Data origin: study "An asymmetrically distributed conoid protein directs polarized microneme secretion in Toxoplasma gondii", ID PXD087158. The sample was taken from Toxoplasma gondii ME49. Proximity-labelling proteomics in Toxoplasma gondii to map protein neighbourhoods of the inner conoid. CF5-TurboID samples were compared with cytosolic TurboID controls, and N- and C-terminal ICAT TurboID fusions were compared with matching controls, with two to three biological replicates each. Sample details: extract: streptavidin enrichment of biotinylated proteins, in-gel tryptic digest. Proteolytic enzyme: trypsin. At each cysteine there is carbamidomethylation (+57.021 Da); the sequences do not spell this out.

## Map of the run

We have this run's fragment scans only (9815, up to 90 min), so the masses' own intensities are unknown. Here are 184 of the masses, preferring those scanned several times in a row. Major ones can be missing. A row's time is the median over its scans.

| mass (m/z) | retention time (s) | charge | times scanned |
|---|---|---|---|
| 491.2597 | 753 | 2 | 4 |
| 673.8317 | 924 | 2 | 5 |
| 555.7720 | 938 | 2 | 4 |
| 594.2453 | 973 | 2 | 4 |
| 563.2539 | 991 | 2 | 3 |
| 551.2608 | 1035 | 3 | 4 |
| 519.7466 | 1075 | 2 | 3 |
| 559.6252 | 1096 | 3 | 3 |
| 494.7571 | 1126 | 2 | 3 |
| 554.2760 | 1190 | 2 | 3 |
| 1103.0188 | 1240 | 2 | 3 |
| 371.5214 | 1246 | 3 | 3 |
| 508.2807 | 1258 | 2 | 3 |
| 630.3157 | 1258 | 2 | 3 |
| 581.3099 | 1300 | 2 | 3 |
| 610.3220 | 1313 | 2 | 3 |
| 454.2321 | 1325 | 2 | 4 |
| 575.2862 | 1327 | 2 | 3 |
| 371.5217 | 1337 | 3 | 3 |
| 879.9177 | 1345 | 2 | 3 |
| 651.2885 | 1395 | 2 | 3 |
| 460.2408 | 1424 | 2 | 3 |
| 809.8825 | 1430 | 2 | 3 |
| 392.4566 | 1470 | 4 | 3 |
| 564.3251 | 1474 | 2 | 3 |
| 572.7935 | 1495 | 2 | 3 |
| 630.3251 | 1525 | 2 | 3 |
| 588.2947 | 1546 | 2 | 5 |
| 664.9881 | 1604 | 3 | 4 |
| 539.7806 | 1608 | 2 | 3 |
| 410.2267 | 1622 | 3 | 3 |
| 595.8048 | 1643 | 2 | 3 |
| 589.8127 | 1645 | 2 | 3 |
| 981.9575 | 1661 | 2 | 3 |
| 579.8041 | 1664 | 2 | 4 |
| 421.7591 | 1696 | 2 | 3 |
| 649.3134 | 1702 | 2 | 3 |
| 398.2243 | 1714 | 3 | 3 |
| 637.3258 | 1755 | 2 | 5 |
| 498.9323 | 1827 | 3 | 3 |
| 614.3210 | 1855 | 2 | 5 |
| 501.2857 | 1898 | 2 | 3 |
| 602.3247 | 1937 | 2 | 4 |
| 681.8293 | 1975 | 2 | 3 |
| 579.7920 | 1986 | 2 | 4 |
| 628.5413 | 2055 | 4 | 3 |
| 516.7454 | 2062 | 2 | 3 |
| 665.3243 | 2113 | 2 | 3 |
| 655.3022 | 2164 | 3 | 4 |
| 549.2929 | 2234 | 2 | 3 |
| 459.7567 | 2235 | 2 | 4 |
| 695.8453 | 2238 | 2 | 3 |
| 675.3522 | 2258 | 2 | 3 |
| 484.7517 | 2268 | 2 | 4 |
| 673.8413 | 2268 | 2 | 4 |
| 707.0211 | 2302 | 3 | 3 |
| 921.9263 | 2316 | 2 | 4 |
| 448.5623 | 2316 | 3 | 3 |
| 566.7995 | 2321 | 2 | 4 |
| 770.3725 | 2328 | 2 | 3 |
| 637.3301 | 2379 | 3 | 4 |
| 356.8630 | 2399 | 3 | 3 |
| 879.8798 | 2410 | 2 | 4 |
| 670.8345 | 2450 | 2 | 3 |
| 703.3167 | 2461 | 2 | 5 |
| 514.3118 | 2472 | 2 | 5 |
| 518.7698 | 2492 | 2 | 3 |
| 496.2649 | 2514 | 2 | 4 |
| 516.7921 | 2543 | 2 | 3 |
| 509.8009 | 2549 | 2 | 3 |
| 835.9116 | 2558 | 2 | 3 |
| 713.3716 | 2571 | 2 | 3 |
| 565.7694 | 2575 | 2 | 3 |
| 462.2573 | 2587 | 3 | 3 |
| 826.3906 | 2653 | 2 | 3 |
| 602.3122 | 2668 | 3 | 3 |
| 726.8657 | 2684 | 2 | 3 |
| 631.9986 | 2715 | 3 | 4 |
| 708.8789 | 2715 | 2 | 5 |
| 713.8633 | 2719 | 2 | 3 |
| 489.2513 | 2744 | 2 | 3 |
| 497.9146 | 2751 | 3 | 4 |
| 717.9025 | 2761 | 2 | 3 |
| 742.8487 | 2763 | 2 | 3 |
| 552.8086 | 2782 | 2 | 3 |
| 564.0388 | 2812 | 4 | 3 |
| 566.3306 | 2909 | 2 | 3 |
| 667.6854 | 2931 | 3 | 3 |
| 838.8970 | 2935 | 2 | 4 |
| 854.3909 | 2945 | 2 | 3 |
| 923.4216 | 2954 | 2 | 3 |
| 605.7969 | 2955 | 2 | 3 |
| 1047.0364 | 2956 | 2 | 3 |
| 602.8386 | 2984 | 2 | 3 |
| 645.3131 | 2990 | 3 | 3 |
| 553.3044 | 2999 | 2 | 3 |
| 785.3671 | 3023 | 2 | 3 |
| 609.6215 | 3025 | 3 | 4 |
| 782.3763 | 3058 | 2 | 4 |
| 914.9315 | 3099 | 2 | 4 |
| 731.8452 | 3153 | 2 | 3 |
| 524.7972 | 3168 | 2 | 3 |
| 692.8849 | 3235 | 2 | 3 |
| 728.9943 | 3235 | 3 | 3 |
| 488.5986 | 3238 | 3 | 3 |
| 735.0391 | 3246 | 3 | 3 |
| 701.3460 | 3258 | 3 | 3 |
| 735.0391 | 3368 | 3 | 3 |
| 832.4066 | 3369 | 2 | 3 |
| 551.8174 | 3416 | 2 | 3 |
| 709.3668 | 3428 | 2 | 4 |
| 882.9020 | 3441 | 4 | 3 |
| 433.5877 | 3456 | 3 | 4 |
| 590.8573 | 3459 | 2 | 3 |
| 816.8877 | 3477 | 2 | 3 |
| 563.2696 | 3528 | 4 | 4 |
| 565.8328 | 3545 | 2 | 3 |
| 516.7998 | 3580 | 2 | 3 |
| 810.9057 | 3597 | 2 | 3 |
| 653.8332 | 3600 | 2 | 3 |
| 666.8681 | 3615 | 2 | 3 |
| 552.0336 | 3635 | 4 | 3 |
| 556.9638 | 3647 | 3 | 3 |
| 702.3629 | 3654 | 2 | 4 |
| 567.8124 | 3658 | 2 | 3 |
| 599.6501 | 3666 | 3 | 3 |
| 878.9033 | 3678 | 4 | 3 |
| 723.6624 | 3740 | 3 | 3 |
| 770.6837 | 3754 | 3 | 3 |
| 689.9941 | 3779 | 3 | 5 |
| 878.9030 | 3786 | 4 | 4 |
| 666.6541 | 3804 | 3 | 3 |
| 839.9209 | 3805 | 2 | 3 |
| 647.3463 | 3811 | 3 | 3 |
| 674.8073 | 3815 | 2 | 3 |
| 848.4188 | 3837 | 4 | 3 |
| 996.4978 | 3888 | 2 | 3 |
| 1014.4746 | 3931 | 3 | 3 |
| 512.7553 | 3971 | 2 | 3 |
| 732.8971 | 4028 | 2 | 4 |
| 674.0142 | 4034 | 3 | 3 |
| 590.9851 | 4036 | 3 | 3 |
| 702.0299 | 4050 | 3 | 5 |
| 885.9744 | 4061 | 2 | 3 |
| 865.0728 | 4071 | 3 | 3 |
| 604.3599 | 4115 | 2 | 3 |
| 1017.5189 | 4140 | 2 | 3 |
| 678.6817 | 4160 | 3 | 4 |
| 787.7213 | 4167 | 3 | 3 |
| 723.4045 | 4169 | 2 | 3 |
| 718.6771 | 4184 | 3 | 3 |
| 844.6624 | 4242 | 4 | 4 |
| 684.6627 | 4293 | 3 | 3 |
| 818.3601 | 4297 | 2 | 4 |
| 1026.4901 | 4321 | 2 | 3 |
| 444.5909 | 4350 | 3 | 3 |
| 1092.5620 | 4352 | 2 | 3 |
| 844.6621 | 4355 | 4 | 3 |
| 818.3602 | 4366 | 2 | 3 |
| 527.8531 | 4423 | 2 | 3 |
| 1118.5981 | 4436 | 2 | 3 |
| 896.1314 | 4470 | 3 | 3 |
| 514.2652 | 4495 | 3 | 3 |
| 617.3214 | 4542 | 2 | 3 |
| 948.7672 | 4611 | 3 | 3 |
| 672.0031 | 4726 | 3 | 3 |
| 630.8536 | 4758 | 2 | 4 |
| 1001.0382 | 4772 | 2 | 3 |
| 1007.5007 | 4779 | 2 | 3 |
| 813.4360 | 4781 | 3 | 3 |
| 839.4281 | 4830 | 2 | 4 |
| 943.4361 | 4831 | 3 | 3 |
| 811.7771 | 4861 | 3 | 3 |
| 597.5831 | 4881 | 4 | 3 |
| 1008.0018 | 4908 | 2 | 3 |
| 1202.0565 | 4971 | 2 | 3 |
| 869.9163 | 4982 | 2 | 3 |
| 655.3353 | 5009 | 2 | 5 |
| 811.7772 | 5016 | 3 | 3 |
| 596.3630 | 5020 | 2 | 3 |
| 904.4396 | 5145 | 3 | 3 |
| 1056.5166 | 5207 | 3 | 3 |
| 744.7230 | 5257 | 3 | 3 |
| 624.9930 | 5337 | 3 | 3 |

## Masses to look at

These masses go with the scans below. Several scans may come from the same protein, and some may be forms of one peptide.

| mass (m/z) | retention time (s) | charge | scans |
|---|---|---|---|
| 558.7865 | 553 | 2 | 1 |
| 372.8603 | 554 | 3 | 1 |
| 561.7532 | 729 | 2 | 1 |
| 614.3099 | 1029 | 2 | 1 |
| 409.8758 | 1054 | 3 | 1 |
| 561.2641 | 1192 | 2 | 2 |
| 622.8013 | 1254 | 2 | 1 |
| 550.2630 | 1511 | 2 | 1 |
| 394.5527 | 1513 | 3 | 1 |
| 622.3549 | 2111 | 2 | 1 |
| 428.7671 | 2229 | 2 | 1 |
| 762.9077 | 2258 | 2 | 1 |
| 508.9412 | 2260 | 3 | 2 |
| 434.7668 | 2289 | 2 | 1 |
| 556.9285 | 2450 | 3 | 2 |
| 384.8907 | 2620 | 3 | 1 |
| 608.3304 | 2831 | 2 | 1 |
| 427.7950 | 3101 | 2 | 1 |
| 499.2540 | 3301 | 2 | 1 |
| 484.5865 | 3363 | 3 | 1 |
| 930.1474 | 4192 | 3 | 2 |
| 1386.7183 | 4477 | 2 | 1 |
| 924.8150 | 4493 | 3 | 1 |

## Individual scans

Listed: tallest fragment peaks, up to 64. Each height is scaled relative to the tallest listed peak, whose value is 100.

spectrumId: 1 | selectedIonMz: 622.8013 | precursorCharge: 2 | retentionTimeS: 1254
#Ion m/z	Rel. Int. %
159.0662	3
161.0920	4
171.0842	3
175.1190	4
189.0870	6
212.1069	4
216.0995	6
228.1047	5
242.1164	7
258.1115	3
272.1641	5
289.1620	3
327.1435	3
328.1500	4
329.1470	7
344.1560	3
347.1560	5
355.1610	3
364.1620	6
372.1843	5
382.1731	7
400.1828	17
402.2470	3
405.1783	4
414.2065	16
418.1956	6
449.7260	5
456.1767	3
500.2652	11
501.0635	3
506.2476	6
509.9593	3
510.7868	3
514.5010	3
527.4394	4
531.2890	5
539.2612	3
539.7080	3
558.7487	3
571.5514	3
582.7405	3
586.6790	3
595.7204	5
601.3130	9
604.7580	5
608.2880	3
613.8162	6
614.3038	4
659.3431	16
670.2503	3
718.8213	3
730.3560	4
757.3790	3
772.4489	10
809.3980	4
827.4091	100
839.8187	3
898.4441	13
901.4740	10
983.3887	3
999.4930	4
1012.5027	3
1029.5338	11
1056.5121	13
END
Ions assigned: 175.12: y_1, 500.27: y_4, 601.31: y_5, 730.36: y_6, 827.41: y_7, 414.21: y_7^2+, 898.44: y_8, 449.73: y_8^2+, 999.49: y_9, 1056.51: y_10, 189.09: b_2, 347.16: b_4, 418.20: b_5, 809.40: y_7-H2O, 329.15: b_4-H2O, 400.18: b_5-H2O, 161.09: a_2, 328.15: PET internal
Candidate peptides: {"STGTAPETPMPR": "secure"}
Protein: Uncharacterized protein (TGME49_240060, A0A125YYK6)

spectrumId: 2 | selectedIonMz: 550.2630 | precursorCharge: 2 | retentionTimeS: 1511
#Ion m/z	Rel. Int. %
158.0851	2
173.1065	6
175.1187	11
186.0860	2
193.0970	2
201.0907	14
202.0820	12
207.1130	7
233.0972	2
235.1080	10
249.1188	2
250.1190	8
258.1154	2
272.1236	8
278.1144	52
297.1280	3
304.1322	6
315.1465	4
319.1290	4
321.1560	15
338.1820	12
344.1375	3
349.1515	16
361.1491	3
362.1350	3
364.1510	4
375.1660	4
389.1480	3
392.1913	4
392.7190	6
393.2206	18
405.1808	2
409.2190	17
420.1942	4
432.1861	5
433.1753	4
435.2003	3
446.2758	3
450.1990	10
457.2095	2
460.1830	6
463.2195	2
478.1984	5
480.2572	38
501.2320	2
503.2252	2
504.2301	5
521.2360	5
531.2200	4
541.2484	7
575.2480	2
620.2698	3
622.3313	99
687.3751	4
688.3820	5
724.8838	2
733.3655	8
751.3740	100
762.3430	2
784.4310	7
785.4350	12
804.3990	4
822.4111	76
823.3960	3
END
Ions assigned: 175.12: y_1, 338.18: y_2, 409.22: y_3, 480.26: y_4, 622.33: y_6, 751.37: y_7, 822.41: y_8, 278.11: b_3, 349.15: b_4, 478.20: b_5, 620.27: b_7, 762.34: b_9, 321.16: y_2-NH3, 392.19: y_3-NH3, 733.37: y_7-H2O, 804.40: y_8-H2O, 460.18: b_5-H2O, 531.22: b_6-H2O, 250.12: a_3, 450.20: a_5, 207.11: YA-CO internal, 235.11: YA internal, 272.12: AEA internal, 364.15: YAE internal
Candidate peptides: {"GGYAEAAAAYR": "secure"}
Protein: peptidylprolyl isomerase (TGME49_283850, S8F548)

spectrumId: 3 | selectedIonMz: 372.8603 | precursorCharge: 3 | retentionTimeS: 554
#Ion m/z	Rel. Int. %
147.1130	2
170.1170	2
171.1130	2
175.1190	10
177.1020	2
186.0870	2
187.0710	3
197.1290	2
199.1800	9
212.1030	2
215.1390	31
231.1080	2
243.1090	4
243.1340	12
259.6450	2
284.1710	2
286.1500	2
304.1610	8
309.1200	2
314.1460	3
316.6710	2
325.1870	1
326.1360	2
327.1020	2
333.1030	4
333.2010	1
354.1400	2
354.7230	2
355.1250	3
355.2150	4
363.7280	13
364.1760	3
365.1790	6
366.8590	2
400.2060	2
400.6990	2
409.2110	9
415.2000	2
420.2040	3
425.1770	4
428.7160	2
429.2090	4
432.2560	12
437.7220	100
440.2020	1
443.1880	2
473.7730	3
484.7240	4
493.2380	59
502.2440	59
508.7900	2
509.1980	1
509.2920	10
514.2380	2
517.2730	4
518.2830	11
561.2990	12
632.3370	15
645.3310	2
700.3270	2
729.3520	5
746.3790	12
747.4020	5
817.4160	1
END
Ions assigned: 175.12: y_1, 304.16: y_2, 432.26: y_3, 561.30: y_4, 632.34: y_5, 316.67: y_5^2+, 746.38: y_6, 817.42: y_7, 409.21: y_7^2+, 437.72: y_8^2+, 502.24: y_9^2+, 243.13: b_2, 286.15: y_2-H2O, 729.35: y_6-NH3, 365.18: y_6-NH3^2+, 400.21: y_7-H2O^2+, 400.70: y_7-NH3^2+, 428.72: y_8-H2O^2+, 429.21: y_8-NH3^2+, 493.24: y_9-H2O^2+, 215.14: a_2, 366.86: parent-H2O^3+, 186.09: AN internal, 187.07: EG internal, 243.11: GAN internal, 314.15: GANA internal
Candidate peptides: {"LEGANAEKER": "secure"}
Protein: peptidylprolyl isomerase (TGME49_283850, S8F548)

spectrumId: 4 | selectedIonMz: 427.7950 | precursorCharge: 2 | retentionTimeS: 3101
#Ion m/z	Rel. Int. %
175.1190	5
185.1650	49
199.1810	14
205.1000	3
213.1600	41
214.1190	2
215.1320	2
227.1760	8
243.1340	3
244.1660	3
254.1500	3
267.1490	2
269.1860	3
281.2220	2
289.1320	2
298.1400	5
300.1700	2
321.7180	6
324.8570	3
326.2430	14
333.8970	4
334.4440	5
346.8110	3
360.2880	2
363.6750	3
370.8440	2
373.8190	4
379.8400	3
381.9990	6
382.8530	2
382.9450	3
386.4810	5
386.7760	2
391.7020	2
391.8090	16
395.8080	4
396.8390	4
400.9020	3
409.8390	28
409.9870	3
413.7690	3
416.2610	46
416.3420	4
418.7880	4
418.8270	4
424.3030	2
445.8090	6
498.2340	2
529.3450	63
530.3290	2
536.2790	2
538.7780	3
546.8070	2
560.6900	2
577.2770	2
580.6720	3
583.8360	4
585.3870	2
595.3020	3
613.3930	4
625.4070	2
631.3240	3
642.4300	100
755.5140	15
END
Ions assigned: 175.12: y_1, 416.26: y_4, 529.35: y_5, 642.43: y_6, 321.72: y_6^2+, 755.51: y_7, 213.16: b_2, 326.24: b_3, 625.41: y_6-NH3, 185.17: a_2, 418.79: parent-H2O^2+, 199.18: LI-CO internal, 227.18: LI internal
Candidate peptides: {"VLILGLAR": "probable"}
Protein: Importin-beta N-terminal domain-containing protein (TGME49_253730, A0A125YVZ6)

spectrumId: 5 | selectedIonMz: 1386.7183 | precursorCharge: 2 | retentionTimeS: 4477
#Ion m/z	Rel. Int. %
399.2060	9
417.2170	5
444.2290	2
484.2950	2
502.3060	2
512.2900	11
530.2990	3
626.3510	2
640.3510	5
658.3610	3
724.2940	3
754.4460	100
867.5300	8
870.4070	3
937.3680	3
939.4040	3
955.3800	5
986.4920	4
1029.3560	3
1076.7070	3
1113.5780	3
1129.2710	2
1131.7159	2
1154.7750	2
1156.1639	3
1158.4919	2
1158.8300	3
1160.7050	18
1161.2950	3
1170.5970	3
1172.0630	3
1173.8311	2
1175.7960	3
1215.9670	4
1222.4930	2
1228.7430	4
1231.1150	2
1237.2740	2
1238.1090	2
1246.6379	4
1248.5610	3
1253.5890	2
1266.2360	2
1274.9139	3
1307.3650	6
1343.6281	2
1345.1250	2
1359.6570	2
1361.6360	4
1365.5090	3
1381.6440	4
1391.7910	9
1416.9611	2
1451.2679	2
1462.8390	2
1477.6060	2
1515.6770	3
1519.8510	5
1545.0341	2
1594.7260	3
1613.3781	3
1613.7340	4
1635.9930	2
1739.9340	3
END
Ions assigned: 754.45: y_7, 867.53: y_8, 1160.71: y_11, 1391.79: y_14, 1462.84: y_15, 1519.85: y_16, 1739.93: y_18, 417.22: b_4, 530.30: b_5, 658.36: b_6, 1253.59: b_11, 1381.64: b_13, 399.21: b_4-H2O, 512.29: b_5-H2O, 640.35: b_6-H2O, 1594.73: b_16-H2O, 502.31: a_5
Candidate peptides: {"AMLTIQPDYGYGASGSPPVIPPNSVLK": "probable"}
Protein: peptidylprolyl isomerase (TGME49_283850, S8F548)

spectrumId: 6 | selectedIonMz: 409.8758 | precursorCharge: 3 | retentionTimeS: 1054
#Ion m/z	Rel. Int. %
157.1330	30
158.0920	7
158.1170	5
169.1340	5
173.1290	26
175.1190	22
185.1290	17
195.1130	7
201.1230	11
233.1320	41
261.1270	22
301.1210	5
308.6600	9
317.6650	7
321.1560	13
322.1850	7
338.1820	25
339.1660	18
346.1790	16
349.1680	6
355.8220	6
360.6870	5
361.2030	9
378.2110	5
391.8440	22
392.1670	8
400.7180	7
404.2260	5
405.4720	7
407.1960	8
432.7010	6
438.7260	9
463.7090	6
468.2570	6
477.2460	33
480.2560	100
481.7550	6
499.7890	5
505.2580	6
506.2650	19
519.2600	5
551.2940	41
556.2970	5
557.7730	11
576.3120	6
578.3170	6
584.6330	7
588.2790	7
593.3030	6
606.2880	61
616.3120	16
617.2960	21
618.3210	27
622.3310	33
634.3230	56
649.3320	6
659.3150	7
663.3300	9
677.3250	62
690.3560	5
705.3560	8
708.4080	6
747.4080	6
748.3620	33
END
Relative to scan 2, the neutral mass is about 128.09 Da heavier. Recurring here: that scan's y_1, y_2, y_4 and y_6. Moved by the same mass: scan 2's b_4 to 477.25 (b_5 here), b_5 to 606.29 (b_6 here), b_7 to 748.36 (b_8 here).
Ions assigned: 175.12: y_1, 338.18: y_2, 480.26: y_4, 551.29: y_5, 622.33: y_6, 477.25: b_5, 606.29: b_6, 677.33: b_7, 339.17: b_7^2+, 748.36: b_8, 158.09: y_1-NH3, 321.16: y_2-NH3, 588.28: b_6-H2O, 659.32: b_7-H2O, 649.33: a_7
Candidate peptides: {"KGGYAEAAAAYR": "secure"}
Protein: peptidylprolyl isomerase (TGME49_283850, S8F548)

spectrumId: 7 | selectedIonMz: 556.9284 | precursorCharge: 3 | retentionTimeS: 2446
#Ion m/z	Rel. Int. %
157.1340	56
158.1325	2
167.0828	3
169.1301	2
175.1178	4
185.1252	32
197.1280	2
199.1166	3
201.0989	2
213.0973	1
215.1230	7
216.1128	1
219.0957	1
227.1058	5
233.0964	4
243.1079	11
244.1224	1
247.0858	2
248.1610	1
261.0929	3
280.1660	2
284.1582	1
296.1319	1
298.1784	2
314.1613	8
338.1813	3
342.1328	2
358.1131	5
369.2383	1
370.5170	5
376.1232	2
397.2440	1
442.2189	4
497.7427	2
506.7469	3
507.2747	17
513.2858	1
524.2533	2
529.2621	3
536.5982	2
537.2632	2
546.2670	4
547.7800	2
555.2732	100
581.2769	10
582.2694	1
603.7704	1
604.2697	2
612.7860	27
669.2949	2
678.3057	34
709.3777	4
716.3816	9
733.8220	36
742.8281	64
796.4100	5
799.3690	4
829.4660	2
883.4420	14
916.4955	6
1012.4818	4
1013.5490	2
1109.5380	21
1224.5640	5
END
Ions assigned: 175.12: y_1, 338.18: y_2, 581.28: y_4, 709.38: y_5, 796.41: y_6, 883.44: y_7, 442.22: y_7^2+, 1012.48: y_8, 506.75: y_8^2+, 1109.54: y_9, 555.27: y_9^2+, 1224.56: y_10, 612.79: y_10^2+, 678.31: y_11^2+, 742.83: y_12^2+, 799.37: y_13^2+, 185.13: b_2, 497.74: y_8-H2O^2+, 546.27: y_9-H2O^2+, 604.27: y_10-NH3^2+, 669.29: y_11-H2O^2+, 733.82: y_12-H2O^2+, 157.13: a_2, 529.26: PESSK internal
Candidate peptides: {"ALEMDPESSKGWYR": "secure"}
Protein: peptidylprolyl isomerase (TGME49_283850, S8F548)

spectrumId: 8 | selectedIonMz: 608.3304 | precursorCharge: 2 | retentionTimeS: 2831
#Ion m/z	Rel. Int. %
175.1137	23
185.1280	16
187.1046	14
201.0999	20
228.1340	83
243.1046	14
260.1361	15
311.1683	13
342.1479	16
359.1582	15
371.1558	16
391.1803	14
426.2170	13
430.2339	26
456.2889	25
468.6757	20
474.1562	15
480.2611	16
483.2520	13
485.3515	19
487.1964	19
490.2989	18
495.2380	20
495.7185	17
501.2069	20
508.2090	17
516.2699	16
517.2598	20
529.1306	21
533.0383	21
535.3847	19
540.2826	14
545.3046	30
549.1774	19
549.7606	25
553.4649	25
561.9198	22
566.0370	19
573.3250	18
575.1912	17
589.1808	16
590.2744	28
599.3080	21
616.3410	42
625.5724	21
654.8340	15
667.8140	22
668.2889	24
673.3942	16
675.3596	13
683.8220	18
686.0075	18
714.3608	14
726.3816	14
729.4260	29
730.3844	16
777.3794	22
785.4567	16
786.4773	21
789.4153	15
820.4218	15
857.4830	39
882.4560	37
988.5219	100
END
Ions assigned: 545.30: y_5, 616.34: y_6, 729.43: y_7, 857.48: y_8, 988.52: y_9, 228.13: b_2, 599.31: y_6-NH3, 342.15: b_3-NH3
Candidate peptides: {"VQMQLADALAR": "secure"}
Protein: Importin-beta N-terminal domain-containing protein (TGME49_253730, A0A125YVZ6)

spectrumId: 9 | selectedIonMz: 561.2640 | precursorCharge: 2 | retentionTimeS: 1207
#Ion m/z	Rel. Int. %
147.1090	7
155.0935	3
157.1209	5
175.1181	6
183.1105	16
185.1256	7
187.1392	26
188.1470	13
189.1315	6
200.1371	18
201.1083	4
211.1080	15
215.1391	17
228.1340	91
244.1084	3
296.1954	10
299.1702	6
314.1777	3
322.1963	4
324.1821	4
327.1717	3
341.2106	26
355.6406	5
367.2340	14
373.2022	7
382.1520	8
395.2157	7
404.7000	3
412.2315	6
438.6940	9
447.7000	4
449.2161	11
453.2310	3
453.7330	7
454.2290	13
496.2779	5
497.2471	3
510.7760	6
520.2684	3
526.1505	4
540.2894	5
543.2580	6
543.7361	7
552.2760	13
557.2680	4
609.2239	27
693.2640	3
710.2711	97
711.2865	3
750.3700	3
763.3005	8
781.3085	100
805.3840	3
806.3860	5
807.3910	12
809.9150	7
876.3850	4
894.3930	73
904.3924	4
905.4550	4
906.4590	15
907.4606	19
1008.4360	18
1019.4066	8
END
Ions assigned: 175.12: y_1, 609.22: y_4, 710.27: y_5, 355.64: y_5^2+, 781.31: y_6, 894.39: y_7, 447.70: y_7^2+, 1008.44: y_8, 228.13: b_2, 763.30: y_6-H2O, 382.15: y_6-H2O^2+, 876.39: y_7-H2O, 438.69: y_7-H2O^2+, 211.11: b_2-NH3, 496.28: b_5-NH3, 200.14: a_2, 299.17: NLA internal
Candidate peptides: {"LNLATCCNR": "secure"}
Protein: peptidylprolyl isomerase (TGME49_283850, S8F548)

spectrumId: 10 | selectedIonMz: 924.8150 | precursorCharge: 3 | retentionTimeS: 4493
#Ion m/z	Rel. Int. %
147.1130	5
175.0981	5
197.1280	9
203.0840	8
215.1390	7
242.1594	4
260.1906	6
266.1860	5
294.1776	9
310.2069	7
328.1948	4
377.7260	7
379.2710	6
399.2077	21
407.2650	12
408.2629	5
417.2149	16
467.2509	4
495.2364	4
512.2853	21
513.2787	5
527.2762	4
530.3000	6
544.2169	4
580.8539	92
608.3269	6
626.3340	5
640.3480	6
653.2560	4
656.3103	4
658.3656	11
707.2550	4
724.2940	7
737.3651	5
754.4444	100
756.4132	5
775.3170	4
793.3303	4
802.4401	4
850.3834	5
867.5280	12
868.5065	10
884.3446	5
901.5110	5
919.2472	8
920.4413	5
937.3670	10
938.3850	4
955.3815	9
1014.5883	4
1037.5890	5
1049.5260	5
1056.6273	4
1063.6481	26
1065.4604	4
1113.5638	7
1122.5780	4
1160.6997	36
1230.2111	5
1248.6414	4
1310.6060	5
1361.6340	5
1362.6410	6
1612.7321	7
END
Same neutral mass as scan 5, at another charge and at about the same time. Shared peaks include that scan's b_4, b_5, y_7, y_8 and y_11.
Ions assigned: 147.11: y_1, 754.44: y_7, 377.73: y_7^2+, 867.53: y_8, 1063.65: y_10, 1160.70: y_11, 580.85: y_11^2+, 203.08: b_2, 417.21: b_4, 530.30: b_5, 1310.61: b_12, 1612.73: b_16, 215.14: y_4-NH3^2+, 1049.53: y_21-NH3^2+, 1113.56: y_22-NH3^2+, 399.21: b_4-H2O, 512.29: b_5-H2O, 640.35: b_6-H2O, 197.13: PV internal, 407.27: PPVI internal, 653.26: PDYGYG internal
Candidate peptides: {"AMLTIQPDYGYGASGSPPVIPPNSVLK": "probable"}
Protein: peptidylprolyl isomerase (TGME49_283850, S8F548)

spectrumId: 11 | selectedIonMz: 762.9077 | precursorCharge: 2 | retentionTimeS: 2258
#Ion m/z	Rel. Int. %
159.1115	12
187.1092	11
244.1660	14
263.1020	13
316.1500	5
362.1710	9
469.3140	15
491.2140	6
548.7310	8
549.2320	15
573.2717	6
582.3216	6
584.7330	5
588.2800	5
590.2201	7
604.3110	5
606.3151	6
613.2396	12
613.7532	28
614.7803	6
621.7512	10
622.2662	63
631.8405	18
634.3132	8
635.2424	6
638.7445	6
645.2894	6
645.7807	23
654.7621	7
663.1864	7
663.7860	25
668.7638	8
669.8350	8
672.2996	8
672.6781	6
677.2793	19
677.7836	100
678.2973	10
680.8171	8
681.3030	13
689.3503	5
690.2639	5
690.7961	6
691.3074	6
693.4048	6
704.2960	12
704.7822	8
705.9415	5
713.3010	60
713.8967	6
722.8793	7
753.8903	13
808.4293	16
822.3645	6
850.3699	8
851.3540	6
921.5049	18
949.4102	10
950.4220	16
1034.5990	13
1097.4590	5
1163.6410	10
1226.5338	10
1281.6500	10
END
Ions assigned: 244.17: y_2, 469.31: y_4, 693.40: y_6, 808.43: y_7, 921.50: y_8, 1034.60: y_9, 1163.64: y_10, 582.32: y_10^2+, 263.10: b_2, 362.17: b_3, 491.21: b_4, 1281.65: b_11
Candidate peptides: {"FDVELLDSHPKPK": "secure"}
Protein: peptidylprolyl isomerase (TGME49_283850, S8F548)

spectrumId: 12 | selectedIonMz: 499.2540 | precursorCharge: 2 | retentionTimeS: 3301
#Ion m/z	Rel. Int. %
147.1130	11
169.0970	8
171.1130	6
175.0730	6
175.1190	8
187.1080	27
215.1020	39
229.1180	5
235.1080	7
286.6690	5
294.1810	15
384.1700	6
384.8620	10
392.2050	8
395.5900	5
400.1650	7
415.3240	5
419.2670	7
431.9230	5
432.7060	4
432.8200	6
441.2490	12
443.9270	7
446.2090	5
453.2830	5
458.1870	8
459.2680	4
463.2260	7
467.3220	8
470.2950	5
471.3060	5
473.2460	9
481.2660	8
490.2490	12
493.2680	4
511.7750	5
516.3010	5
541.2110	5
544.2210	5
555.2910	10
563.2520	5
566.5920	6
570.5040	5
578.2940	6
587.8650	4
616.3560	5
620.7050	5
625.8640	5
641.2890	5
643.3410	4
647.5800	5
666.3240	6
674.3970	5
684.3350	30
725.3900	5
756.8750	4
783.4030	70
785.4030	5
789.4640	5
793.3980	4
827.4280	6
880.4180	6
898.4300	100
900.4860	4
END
Ions assigned: 147.11: y_1, 294.18: y_2, 441.25: y_3, 555.29: y_4, 684.34: y_5, 783.40: y_6, 392.21: y_6^2+, 898.43: y_7, 215.10: b_2, 666.32: y_5-H2O, 880.42: y_7-H2O, 187.11: a_2, 490.25: parent-H2O^2+, 229.12: VE internal, 458.19: DVEN internal
Candidate peptides: {"VDVENFFK": "secure"}
Protein: Importin-beta N-terminal domain-containing protein (TGME49_253730, A0A125YVZ6)

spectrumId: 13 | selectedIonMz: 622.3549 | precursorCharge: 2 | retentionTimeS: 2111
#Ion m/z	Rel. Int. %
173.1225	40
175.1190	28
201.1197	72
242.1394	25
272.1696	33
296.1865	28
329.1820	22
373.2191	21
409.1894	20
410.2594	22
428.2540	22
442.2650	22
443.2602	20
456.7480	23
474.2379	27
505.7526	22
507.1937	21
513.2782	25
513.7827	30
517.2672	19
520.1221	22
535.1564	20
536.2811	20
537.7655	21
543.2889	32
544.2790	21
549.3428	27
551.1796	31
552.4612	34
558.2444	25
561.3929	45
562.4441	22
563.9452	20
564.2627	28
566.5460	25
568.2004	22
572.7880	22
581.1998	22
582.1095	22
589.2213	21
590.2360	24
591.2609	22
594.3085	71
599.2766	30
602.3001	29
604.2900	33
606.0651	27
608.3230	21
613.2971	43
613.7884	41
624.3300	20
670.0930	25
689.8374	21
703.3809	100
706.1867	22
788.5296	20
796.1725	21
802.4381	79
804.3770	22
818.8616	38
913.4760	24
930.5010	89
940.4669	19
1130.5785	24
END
Ions assigned: 175.12: y_1, 272.17: y_2, 373.22: y_3, 703.38: y_6, 802.44: y_7, 930.50: y_8, 201.12: b_2, 442.27: b_4, 913.48: y_8-NH3, 456.75: y_8-H2O^2+, 513.78: y_9-NH3^2+, 329.18: SLQ internal
Candidate peptides: {"LSLQVTQTTPR": "secure"}
Protein: Uncharacterized protein (TGME49_264090, S8GMQ7)

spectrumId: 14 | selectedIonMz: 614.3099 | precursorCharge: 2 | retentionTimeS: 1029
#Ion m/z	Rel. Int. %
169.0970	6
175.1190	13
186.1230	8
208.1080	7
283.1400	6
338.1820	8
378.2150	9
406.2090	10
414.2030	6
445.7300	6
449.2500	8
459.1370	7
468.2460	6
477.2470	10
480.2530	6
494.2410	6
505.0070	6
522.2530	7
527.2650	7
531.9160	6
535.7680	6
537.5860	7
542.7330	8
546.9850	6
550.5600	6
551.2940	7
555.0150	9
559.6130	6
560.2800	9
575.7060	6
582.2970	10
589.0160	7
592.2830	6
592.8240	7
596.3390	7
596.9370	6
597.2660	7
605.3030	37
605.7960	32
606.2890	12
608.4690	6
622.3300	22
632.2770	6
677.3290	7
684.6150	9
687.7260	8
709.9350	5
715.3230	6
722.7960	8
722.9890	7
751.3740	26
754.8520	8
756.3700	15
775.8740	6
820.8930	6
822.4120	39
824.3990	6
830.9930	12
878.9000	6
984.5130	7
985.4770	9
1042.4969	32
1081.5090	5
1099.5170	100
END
Same neutral mass as scan 6, at another charge and at about the same time. The peaks in common include scan 6's b_5, b_6, b_7, y_1, y_2, y_4, y_5 and y_6.
Ions assigned: 175.12: y_1, 338.18: y_2, 480.25: y_4, 551.29: y_5, 622.33: y_6, 751.37: y_7, 822.41: y_8, 985.48: y_9, 1042.50: y_10, 1099.52: y_11, 186.12: b_2, 406.21: b_4, 477.25: b_5, 606.29: b_6, 677.33: b_7, 1081.51: y_11-H2O, 169.10: b_2-NH3, 378.22: a_4, 449.25: a_5, 605.30: parent-H2O^2+, 605.80: parent-NH3^2+
Candidate peptides: {"KGGYAEAAAAYR": "secure"}
Protein: peptidylprolyl isomerase (TGME49_283850, S8F548)

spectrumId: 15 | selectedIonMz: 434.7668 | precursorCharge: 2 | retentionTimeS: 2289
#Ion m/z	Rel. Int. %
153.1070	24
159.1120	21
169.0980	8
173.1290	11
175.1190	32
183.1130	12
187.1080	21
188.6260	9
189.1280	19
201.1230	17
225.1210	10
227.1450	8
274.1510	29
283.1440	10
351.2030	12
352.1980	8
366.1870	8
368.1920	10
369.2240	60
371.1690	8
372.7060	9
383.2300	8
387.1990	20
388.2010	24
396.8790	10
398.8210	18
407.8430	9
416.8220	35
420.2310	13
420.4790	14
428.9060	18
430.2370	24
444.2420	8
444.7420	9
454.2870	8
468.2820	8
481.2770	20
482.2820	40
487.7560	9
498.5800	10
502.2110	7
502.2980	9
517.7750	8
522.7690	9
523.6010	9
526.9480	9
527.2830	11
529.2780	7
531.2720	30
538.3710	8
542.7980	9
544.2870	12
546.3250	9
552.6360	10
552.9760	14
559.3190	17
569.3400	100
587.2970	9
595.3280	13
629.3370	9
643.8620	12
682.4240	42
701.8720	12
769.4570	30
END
Ions assigned: 175.12: y_1, 369.22: y_3, 569.34: y_5, 682.42: y_6, 769.46: y_7, 187.11: b_2, 352.20: y_3-NH3, 169.10: b_2-H2O, 159.11: a_2
Candidate peptides: {"VSLSLPPR": "secure"}
Protein: Uncharacterized protein (TGME49_240060, A0A125YYK6)

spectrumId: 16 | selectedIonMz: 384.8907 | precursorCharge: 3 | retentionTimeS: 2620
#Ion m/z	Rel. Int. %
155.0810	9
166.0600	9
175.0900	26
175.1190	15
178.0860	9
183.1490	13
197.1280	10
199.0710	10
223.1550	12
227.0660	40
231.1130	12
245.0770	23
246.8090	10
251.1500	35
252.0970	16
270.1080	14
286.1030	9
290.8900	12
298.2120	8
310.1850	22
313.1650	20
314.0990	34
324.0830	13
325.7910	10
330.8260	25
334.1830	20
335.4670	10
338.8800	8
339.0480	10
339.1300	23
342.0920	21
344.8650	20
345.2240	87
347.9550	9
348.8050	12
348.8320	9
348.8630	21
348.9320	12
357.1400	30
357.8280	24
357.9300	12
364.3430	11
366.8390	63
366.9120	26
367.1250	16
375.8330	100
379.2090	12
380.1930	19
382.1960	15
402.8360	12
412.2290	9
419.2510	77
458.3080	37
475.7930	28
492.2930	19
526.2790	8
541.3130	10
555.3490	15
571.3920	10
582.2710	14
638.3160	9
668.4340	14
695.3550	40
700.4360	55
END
Ions assigned: 175.12: y_1, 345.22: y_3, 458.31: y_4, 571.39: y_5, 700.44: y_6, 419.25: y_7^2+, 475.79: y_8^2+, 541.31: y_9^2+, 582.27: b_5, 695.36: b_6, 175.09: a_2, 380.19: LHE internal
Candidate peptides: {"AMLHELIGIR": "secure"}
Protein: Sec1 family protein (TGME49_271060, A0A125YXG7)

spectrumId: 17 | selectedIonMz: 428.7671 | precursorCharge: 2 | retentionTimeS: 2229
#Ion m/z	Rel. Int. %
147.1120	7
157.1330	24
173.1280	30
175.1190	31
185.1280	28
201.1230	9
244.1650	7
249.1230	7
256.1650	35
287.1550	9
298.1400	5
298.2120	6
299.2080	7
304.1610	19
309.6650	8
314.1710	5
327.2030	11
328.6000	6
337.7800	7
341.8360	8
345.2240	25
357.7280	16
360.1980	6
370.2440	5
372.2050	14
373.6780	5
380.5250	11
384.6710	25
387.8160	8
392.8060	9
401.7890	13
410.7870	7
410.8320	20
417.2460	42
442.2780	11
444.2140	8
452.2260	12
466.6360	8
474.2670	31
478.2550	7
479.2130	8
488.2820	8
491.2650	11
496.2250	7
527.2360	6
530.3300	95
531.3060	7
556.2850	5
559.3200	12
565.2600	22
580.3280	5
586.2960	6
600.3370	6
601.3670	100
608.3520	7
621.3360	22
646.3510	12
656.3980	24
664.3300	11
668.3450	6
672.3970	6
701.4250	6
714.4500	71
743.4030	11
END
Ions assigned: 175.12: y_1, 304.16: y_2, 417.25: y_3, 530.33: y_4, 601.37: y_5, 714.45: y_6, 357.73: y_6^2+, 256.17: b_3, 327.20: b_4, 299.21: a_4, 157.13: AL-CO internal, 185.13: AL internal, 298.21: LAL internal
Candidate peptides: {"AALALIER": "secure"}
Protein: Uncharacterized protein (TGME49_264090, S8GMQ7)

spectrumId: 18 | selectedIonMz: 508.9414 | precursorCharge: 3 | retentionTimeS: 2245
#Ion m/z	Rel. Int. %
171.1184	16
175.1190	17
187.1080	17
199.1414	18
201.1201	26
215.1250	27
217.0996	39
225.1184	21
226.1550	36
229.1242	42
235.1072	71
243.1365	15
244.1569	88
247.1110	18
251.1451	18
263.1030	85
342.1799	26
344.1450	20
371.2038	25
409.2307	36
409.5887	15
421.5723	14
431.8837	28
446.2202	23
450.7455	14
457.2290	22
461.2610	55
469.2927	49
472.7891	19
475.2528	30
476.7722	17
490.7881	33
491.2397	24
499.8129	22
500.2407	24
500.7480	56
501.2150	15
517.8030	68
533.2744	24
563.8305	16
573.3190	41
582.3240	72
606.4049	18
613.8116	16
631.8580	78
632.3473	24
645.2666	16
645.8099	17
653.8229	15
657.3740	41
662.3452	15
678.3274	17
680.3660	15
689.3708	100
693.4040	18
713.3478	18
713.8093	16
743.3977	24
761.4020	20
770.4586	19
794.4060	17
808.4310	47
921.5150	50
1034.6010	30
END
Same neutral mass as scan 11, in a different charge state and at about the same time. Recurring here: that scan's b_2, y_6, y_7, y_8, y_9 and y_10^2+.
Ions assigned: 693.40: y_6, 808.43: y_7, 921.52: y_8, 461.26: y_8^2+, 1034.60: y_9, 517.80: y_9^2+, 582.32: y_10^2+, 631.86: y_11^2+, 421.57: y_11^3+, 689.37: y_12^2+, 263.10: b_2, 226.16: y_2-H2O, 573.32: y_10-H2O^2+, 680.37: y_12-H2O^2+, 235.11: a_2, 344.15: DVE internal, 457.23: DVEL internal
Candidate peptides: {"FDVELLDSHPKPK": "secure"}
Protein: peptidylprolyl isomerase (TGME49_283850, S8F548)

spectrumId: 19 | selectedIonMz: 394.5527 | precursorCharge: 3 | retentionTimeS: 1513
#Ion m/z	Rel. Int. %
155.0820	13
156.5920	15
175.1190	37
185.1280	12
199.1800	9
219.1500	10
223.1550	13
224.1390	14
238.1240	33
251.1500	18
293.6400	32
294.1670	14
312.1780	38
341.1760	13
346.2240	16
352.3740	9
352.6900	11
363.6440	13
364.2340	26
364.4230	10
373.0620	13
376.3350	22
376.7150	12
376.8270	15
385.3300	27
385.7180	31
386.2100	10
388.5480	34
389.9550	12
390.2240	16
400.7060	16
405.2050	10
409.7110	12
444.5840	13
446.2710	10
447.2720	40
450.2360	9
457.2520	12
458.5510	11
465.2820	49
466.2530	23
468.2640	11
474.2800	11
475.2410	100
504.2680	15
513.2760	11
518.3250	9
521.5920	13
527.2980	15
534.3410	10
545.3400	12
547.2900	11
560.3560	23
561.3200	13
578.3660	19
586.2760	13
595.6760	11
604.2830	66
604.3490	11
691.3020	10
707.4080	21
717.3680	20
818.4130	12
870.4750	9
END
Ions assigned: 175.12: y_1, 312.18: y_2, 156.59: y_2^2+, 475.24: y_3, 238.12: y_3^2+, 604.28: y_4, 717.37: y_5, 818.41: y_6, 409.71: y_6^2+, 466.25: y_7^2+, 251.15: b_2, 364.23: b_3, 465.28: b_4, 578.37: b_5, 707.41: b_6, 870.48: b_7, 504.27: b_8^2+, 294.17: y_2-H2O, 586.28: y_4-H2O, 293.64: y_4-H2O^2+, 400.71: y_6-H2O^2+, 457.25: y_7-H2O^2+, 346.22: b_3-H2O, 447.27: b_4-H2O, 224.14: b_4-H2O^2+, 560.36: b_5-H2O, 223.16: a_2, 388.55: parent-H2O^3+
Candidate peptides: {"HLLTLEYHR": "secure"}
Protein: Uncharacterized protein (TGME49_258458, S8F116)

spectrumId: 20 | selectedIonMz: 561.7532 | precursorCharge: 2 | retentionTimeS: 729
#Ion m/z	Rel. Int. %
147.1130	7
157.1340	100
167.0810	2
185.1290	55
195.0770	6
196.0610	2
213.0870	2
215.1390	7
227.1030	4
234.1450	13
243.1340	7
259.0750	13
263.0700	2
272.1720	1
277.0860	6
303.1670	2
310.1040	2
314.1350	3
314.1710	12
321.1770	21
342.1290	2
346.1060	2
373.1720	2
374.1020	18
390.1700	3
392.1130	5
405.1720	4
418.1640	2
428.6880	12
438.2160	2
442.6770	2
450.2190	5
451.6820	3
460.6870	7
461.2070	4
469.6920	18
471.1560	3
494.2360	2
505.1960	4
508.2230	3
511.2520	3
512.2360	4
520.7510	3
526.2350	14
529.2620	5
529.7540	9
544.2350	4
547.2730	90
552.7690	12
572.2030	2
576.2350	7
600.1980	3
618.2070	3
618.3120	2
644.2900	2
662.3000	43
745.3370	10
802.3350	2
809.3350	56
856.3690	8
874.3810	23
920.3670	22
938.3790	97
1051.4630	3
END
Relative to scan 7, this peptide measures about 546.27 Da lighter. Recurring here: that scan's b_2. Moved by the same mass, divided by the ion's charge: scan 7's y_11^2+ to 405.17 (y_7^2+ here), y_12^2+ to 469.69 (y_8^2+ here), y_13^2+ to 526.24 (y_9^2+ here).
Ions assigned: 147.11: y_1, 234.15: y_2, 321.18: y_3, 450.22: y_4, 547.27: y_5, 662.30: y_6, 809.34: y_7, 405.17: y_7^2+, 938.38: y_8, 469.69: y_8^2+, 1051.46: y_9, 526.24: y_9^2+, 185.13: b_2, 314.17: b_3, 461.21: b_4, 576.24: b_5, 802.34: b_7, 303.17: y_3-H2O, 529.26: y_5-H2O, 644.29: y_6-H2O, 745.34: y_7-CH4SO, 373.17: y_7-CH4SO^2+, 874.38: y_8-CH4SO, 920.37: y_8-H2O, 460.69: y_8-H2O^2+, 494.24: y_9-CH4SO^2+, 512.24: b_5-CH4SO, 157.13: a_2, 529.75: parent-CH4SO^2+, 213.09: DP internal, 215.14: LE-CO internal, 227.10: PE internal, 243.13: LE internal, 259.08: EM(+15.99)-H2O internal, 263.07: M(+15.99)D internal, 277.09: EM(+15.99) internal, 314.14: PES internal, 342.13: DPE internal, 374.10: EM(+15.99)D-H2O internal, 390.17: LEM(+15.99) internal, 392.11: EM(+15.99)D internal, 505.20: LEM(+15.99)D internal
Candidate peptides: {"ALEM(+15.99)DPESSK": "secure"}
Protein: peptidylprolyl isomerase (TGME49_283850, S8F548)

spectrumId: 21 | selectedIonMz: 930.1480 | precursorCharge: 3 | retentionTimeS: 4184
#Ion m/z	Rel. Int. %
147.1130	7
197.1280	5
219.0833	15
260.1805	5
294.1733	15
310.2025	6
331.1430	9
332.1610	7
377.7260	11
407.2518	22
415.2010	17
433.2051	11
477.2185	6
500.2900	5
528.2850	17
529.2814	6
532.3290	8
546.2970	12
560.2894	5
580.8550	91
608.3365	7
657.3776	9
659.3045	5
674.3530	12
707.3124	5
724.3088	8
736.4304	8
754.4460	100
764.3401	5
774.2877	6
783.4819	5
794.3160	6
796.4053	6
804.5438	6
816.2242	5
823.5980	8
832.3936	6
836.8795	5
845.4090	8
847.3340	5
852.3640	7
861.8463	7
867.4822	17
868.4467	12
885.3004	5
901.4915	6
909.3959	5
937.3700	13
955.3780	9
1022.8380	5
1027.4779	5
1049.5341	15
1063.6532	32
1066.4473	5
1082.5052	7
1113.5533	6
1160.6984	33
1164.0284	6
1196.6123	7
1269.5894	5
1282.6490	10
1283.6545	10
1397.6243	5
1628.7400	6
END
Compared with scan 10, the neutral mass is about 16.00 Da heavier. The peaks in common include scan 10's y_1, y_7, y_7^2+, y_10, y_11 and y_11^2+. Shifted by that mass: scan 10's b_2 to 219.08, b_4 to 433.21, b_5 to 546.30, b_16 to 1628.74.
Ions assigned: 147.11: y_1, 754.45: y_7, 377.73: y_7^2+, 1063.65: y_10, 532.33: y_10^2+, 1160.70: y_11, 580.86: y_11^2+, 219.08: b_2, 332.16: b_3, 433.21: b_4, 546.30: b_5, 674.35: b_6, 1269.59: b_11, 1397.62: b_13, 1628.74: b_16, 736.43: y_7-H2O, 1049.53: y_21-NH3^2+, 1113.55: y_22-NH3^2+, 415.20: b_4-H2O, 528.29: b_5-H2O, 197.13: PV internal, 608.34: PPNSVL internal
Candidate peptides: {"AM(+15.99)LTIQPDYGYGASGSPPVIPPNSVLK": "probable"}
Protein: peptidylprolyl isomerase (TGME49_283850, S8F548)

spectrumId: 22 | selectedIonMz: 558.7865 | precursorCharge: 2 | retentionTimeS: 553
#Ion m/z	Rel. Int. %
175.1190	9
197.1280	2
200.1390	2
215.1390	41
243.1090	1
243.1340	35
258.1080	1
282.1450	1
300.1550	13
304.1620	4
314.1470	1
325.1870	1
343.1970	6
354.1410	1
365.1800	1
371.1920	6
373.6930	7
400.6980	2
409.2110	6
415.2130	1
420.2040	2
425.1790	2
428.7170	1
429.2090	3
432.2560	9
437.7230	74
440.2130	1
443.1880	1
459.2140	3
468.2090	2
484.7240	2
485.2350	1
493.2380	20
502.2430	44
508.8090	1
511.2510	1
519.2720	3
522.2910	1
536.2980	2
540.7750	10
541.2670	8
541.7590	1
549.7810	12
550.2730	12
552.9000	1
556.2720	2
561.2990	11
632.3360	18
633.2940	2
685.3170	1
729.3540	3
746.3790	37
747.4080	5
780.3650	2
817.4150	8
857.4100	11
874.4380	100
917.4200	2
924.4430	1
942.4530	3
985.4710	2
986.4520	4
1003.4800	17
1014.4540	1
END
The same neutral mass as scan 3, in a different charge state and at about the same time. The peaks in common include that scan's y_3, y_4, y_5, y_6, y_7, y_7^2+, y_8^2+ and y_9^2+.
Ions assigned: 175.12: y_1, 304.16: y_2, 432.26: y_3, 561.30: y_4, 632.34: y_5, 746.38: y_6, 373.69: y_6^2+, 817.42: y_7, 409.21: y_7^2+, 874.44: y_8, 437.72: y_8^2+, 1003.48: y_9, 502.24: y_9^2+, 243.13: b_2, 300.16: b_3, 371.19: b_4, 485.24: b_5, 556.27: b_6, 685.32: b_7, 942.45: b_9, 729.35: y_6-NH3, 365.18: y_6-NH3^2+, 400.70: y_7-NH3^2+, 857.41: y_8-NH3, 428.72: y_8-H2O^2+, 429.21: y_8-NH3^2+, 985.47: y_9-H2O, 986.45: y_9-NH3, 493.24: y_9-H2O^2+, 282.15: b_3-H2O, 468.21: b_5-NH3, 924.44: b_9-H2O, 215.14: a_2, 343.20: a_4, 549.78: parent-H2O^2+, 550.27: parent-NH3^2+, 243.11: GAN internal, 258.11: EGA internal, 314.15: GANA internal
Candidate peptides: {"LEGANAEKER": "secure"}
Protein: peptidylprolyl isomerase (TGME49_283850, S8F548)

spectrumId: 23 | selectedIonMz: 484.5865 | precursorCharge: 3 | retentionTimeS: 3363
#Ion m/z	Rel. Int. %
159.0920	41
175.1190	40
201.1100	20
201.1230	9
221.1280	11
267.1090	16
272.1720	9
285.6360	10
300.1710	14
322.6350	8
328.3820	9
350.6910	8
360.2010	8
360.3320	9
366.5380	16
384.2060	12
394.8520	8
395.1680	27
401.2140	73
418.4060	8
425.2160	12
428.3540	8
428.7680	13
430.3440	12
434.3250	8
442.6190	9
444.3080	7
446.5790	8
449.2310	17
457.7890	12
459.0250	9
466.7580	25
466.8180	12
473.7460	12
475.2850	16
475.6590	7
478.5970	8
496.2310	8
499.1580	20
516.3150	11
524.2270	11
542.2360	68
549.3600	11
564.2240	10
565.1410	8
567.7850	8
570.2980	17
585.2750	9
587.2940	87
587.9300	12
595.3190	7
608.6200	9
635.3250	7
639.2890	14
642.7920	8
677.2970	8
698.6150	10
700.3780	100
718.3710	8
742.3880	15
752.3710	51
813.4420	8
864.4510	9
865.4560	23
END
Ions assigned: 175.12: y_1, 401.21: y_3, 201.11: y_3^2+, 587.29: y_4, 700.38: y_5, 350.69: y_5^2+, 267.11: b_2, 395.17: b_3, 542.24: b_4, 639.29: b_5, 752.37: b_6, 865.46: b_7, 285.64: y_4-NH3^2+, 524.23: b_4-H2O, 300.17: LW internal, 159.09: immonium W
Candidate peptides: {"EHQFPILWPER": "secure"}
Protein: Uncharacterized protein (TGME49_258458, S8F116)

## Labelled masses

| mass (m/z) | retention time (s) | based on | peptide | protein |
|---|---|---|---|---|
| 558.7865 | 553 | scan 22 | LEGANAEKER | peptidylprolyl isomerase (S8F548) |
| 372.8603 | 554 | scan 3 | LEGANAEKER | peptidylprolyl isomerase (S8F548) |
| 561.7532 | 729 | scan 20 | ALEM(+15.99)DPESSK | peptidylprolyl isomerase (S8F548) |
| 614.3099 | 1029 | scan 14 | KGGYAEAAAAYR | peptidylprolyl isomerase (S8F548) |
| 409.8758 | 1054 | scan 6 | KGGYAEAAAAYR | peptidylprolyl isomerase (S8F548) |
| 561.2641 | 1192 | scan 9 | LNLATCCNR | peptidylprolyl isomerase (S8F548) |
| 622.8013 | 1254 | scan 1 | STGTAPETPMPR | Uncharacterized protein (A0A125YYK6) |
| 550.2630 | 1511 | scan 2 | GGYAEAAAAYR | peptidylprolyl isomerase (S8F548) |
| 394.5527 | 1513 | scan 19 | HLLTLEYHR | Uncharacterized protein (S8F116) |
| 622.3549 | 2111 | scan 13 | LSLQVTQTTPR | Uncharacterized protein (S8GMQ7) |
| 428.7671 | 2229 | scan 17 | AALALIER | Uncharacterized protein (S8GMQ7) |
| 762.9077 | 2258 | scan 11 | FDVELLDSHPKPK | peptidylprolyl isomerase (S8F548) |
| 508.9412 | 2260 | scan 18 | FDVELLDSHPKPK | peptidylprolyl isomerase (S8F548) |
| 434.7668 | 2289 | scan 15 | VSLSLPPR | Uncharacterized protein (A0A125YYK6) |
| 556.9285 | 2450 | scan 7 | ALEMDPESSKGWYR | peptidylprolyl isomerase (S8F548) |
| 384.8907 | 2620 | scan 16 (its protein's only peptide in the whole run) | AMLHELIGIR | Sec1 family protein (A0A125YXG7) (rests on one peptide) |
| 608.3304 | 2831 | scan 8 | VQMQLADALAR | Importin-beta N-terminal domain-containing protein (A0A125YVZ6) |
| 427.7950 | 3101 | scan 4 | VLILGLAR | Importin-beta N-terminal domain-containing protein (A0A125YVZ6) |
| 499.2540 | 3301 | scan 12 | VDVENFFK | Importin-beta N-terminal domain-containing protein (A0A125YVZ6) |
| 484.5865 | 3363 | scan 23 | EHQFPILWPER | Uncharacterized protein (S8F116) |
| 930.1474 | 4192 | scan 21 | AM(+15.99)LTIQPDYGYGASGSPPVIPPNSVLK | peptidylprolyl isomerase (S8F548) |
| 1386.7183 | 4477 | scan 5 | AMLTIQPDYGYGASGSPPVIPPNSVLK | peptidylprolyl isomerase (S8F548) |
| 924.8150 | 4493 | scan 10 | AMLTIQPDYGYGASGSPPVIPPNSVLK | peptidylprolyl isomerase (S8F548) |

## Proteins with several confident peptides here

- Scans 1 and 15: 2 peptides of Uncharacterized protein (TGME49_240060, A0A125YYK6). These scans cover residues 654-673 of its 843 residues.
- Scans 2, 3, 5, 6, 7, 9, 10, 11, 14, 18, 20, 21 and 22: 8 peptides of peptidylprolyl isomerase (TGME49_283850, S8F548). These scans cover residues 115-154, 165-174, 181-192, 221-229 and 243-256 of its 503 residues.
- Scans 4, 8 and 12: 3 peptides of Importin-beta N-terminal domain-containing protein (TGME49_253730, A0A125YVZ6). These scans cover residues 121-131, 520-527 and 918-925 of its 1049 residues.
- Scans 13 and 17: 2 peptides of Uncharacterized protein (TGME49_264090, S8GMQ7). These scans cover residues 463-470 and 690-700 of its 2986 residues.
- Scans 19 and 23: 2 peptides of Uncharacterized protein (TGME49_258458, S8F116). These scans cover residues 174-182 and 224-234 of its 260 residues.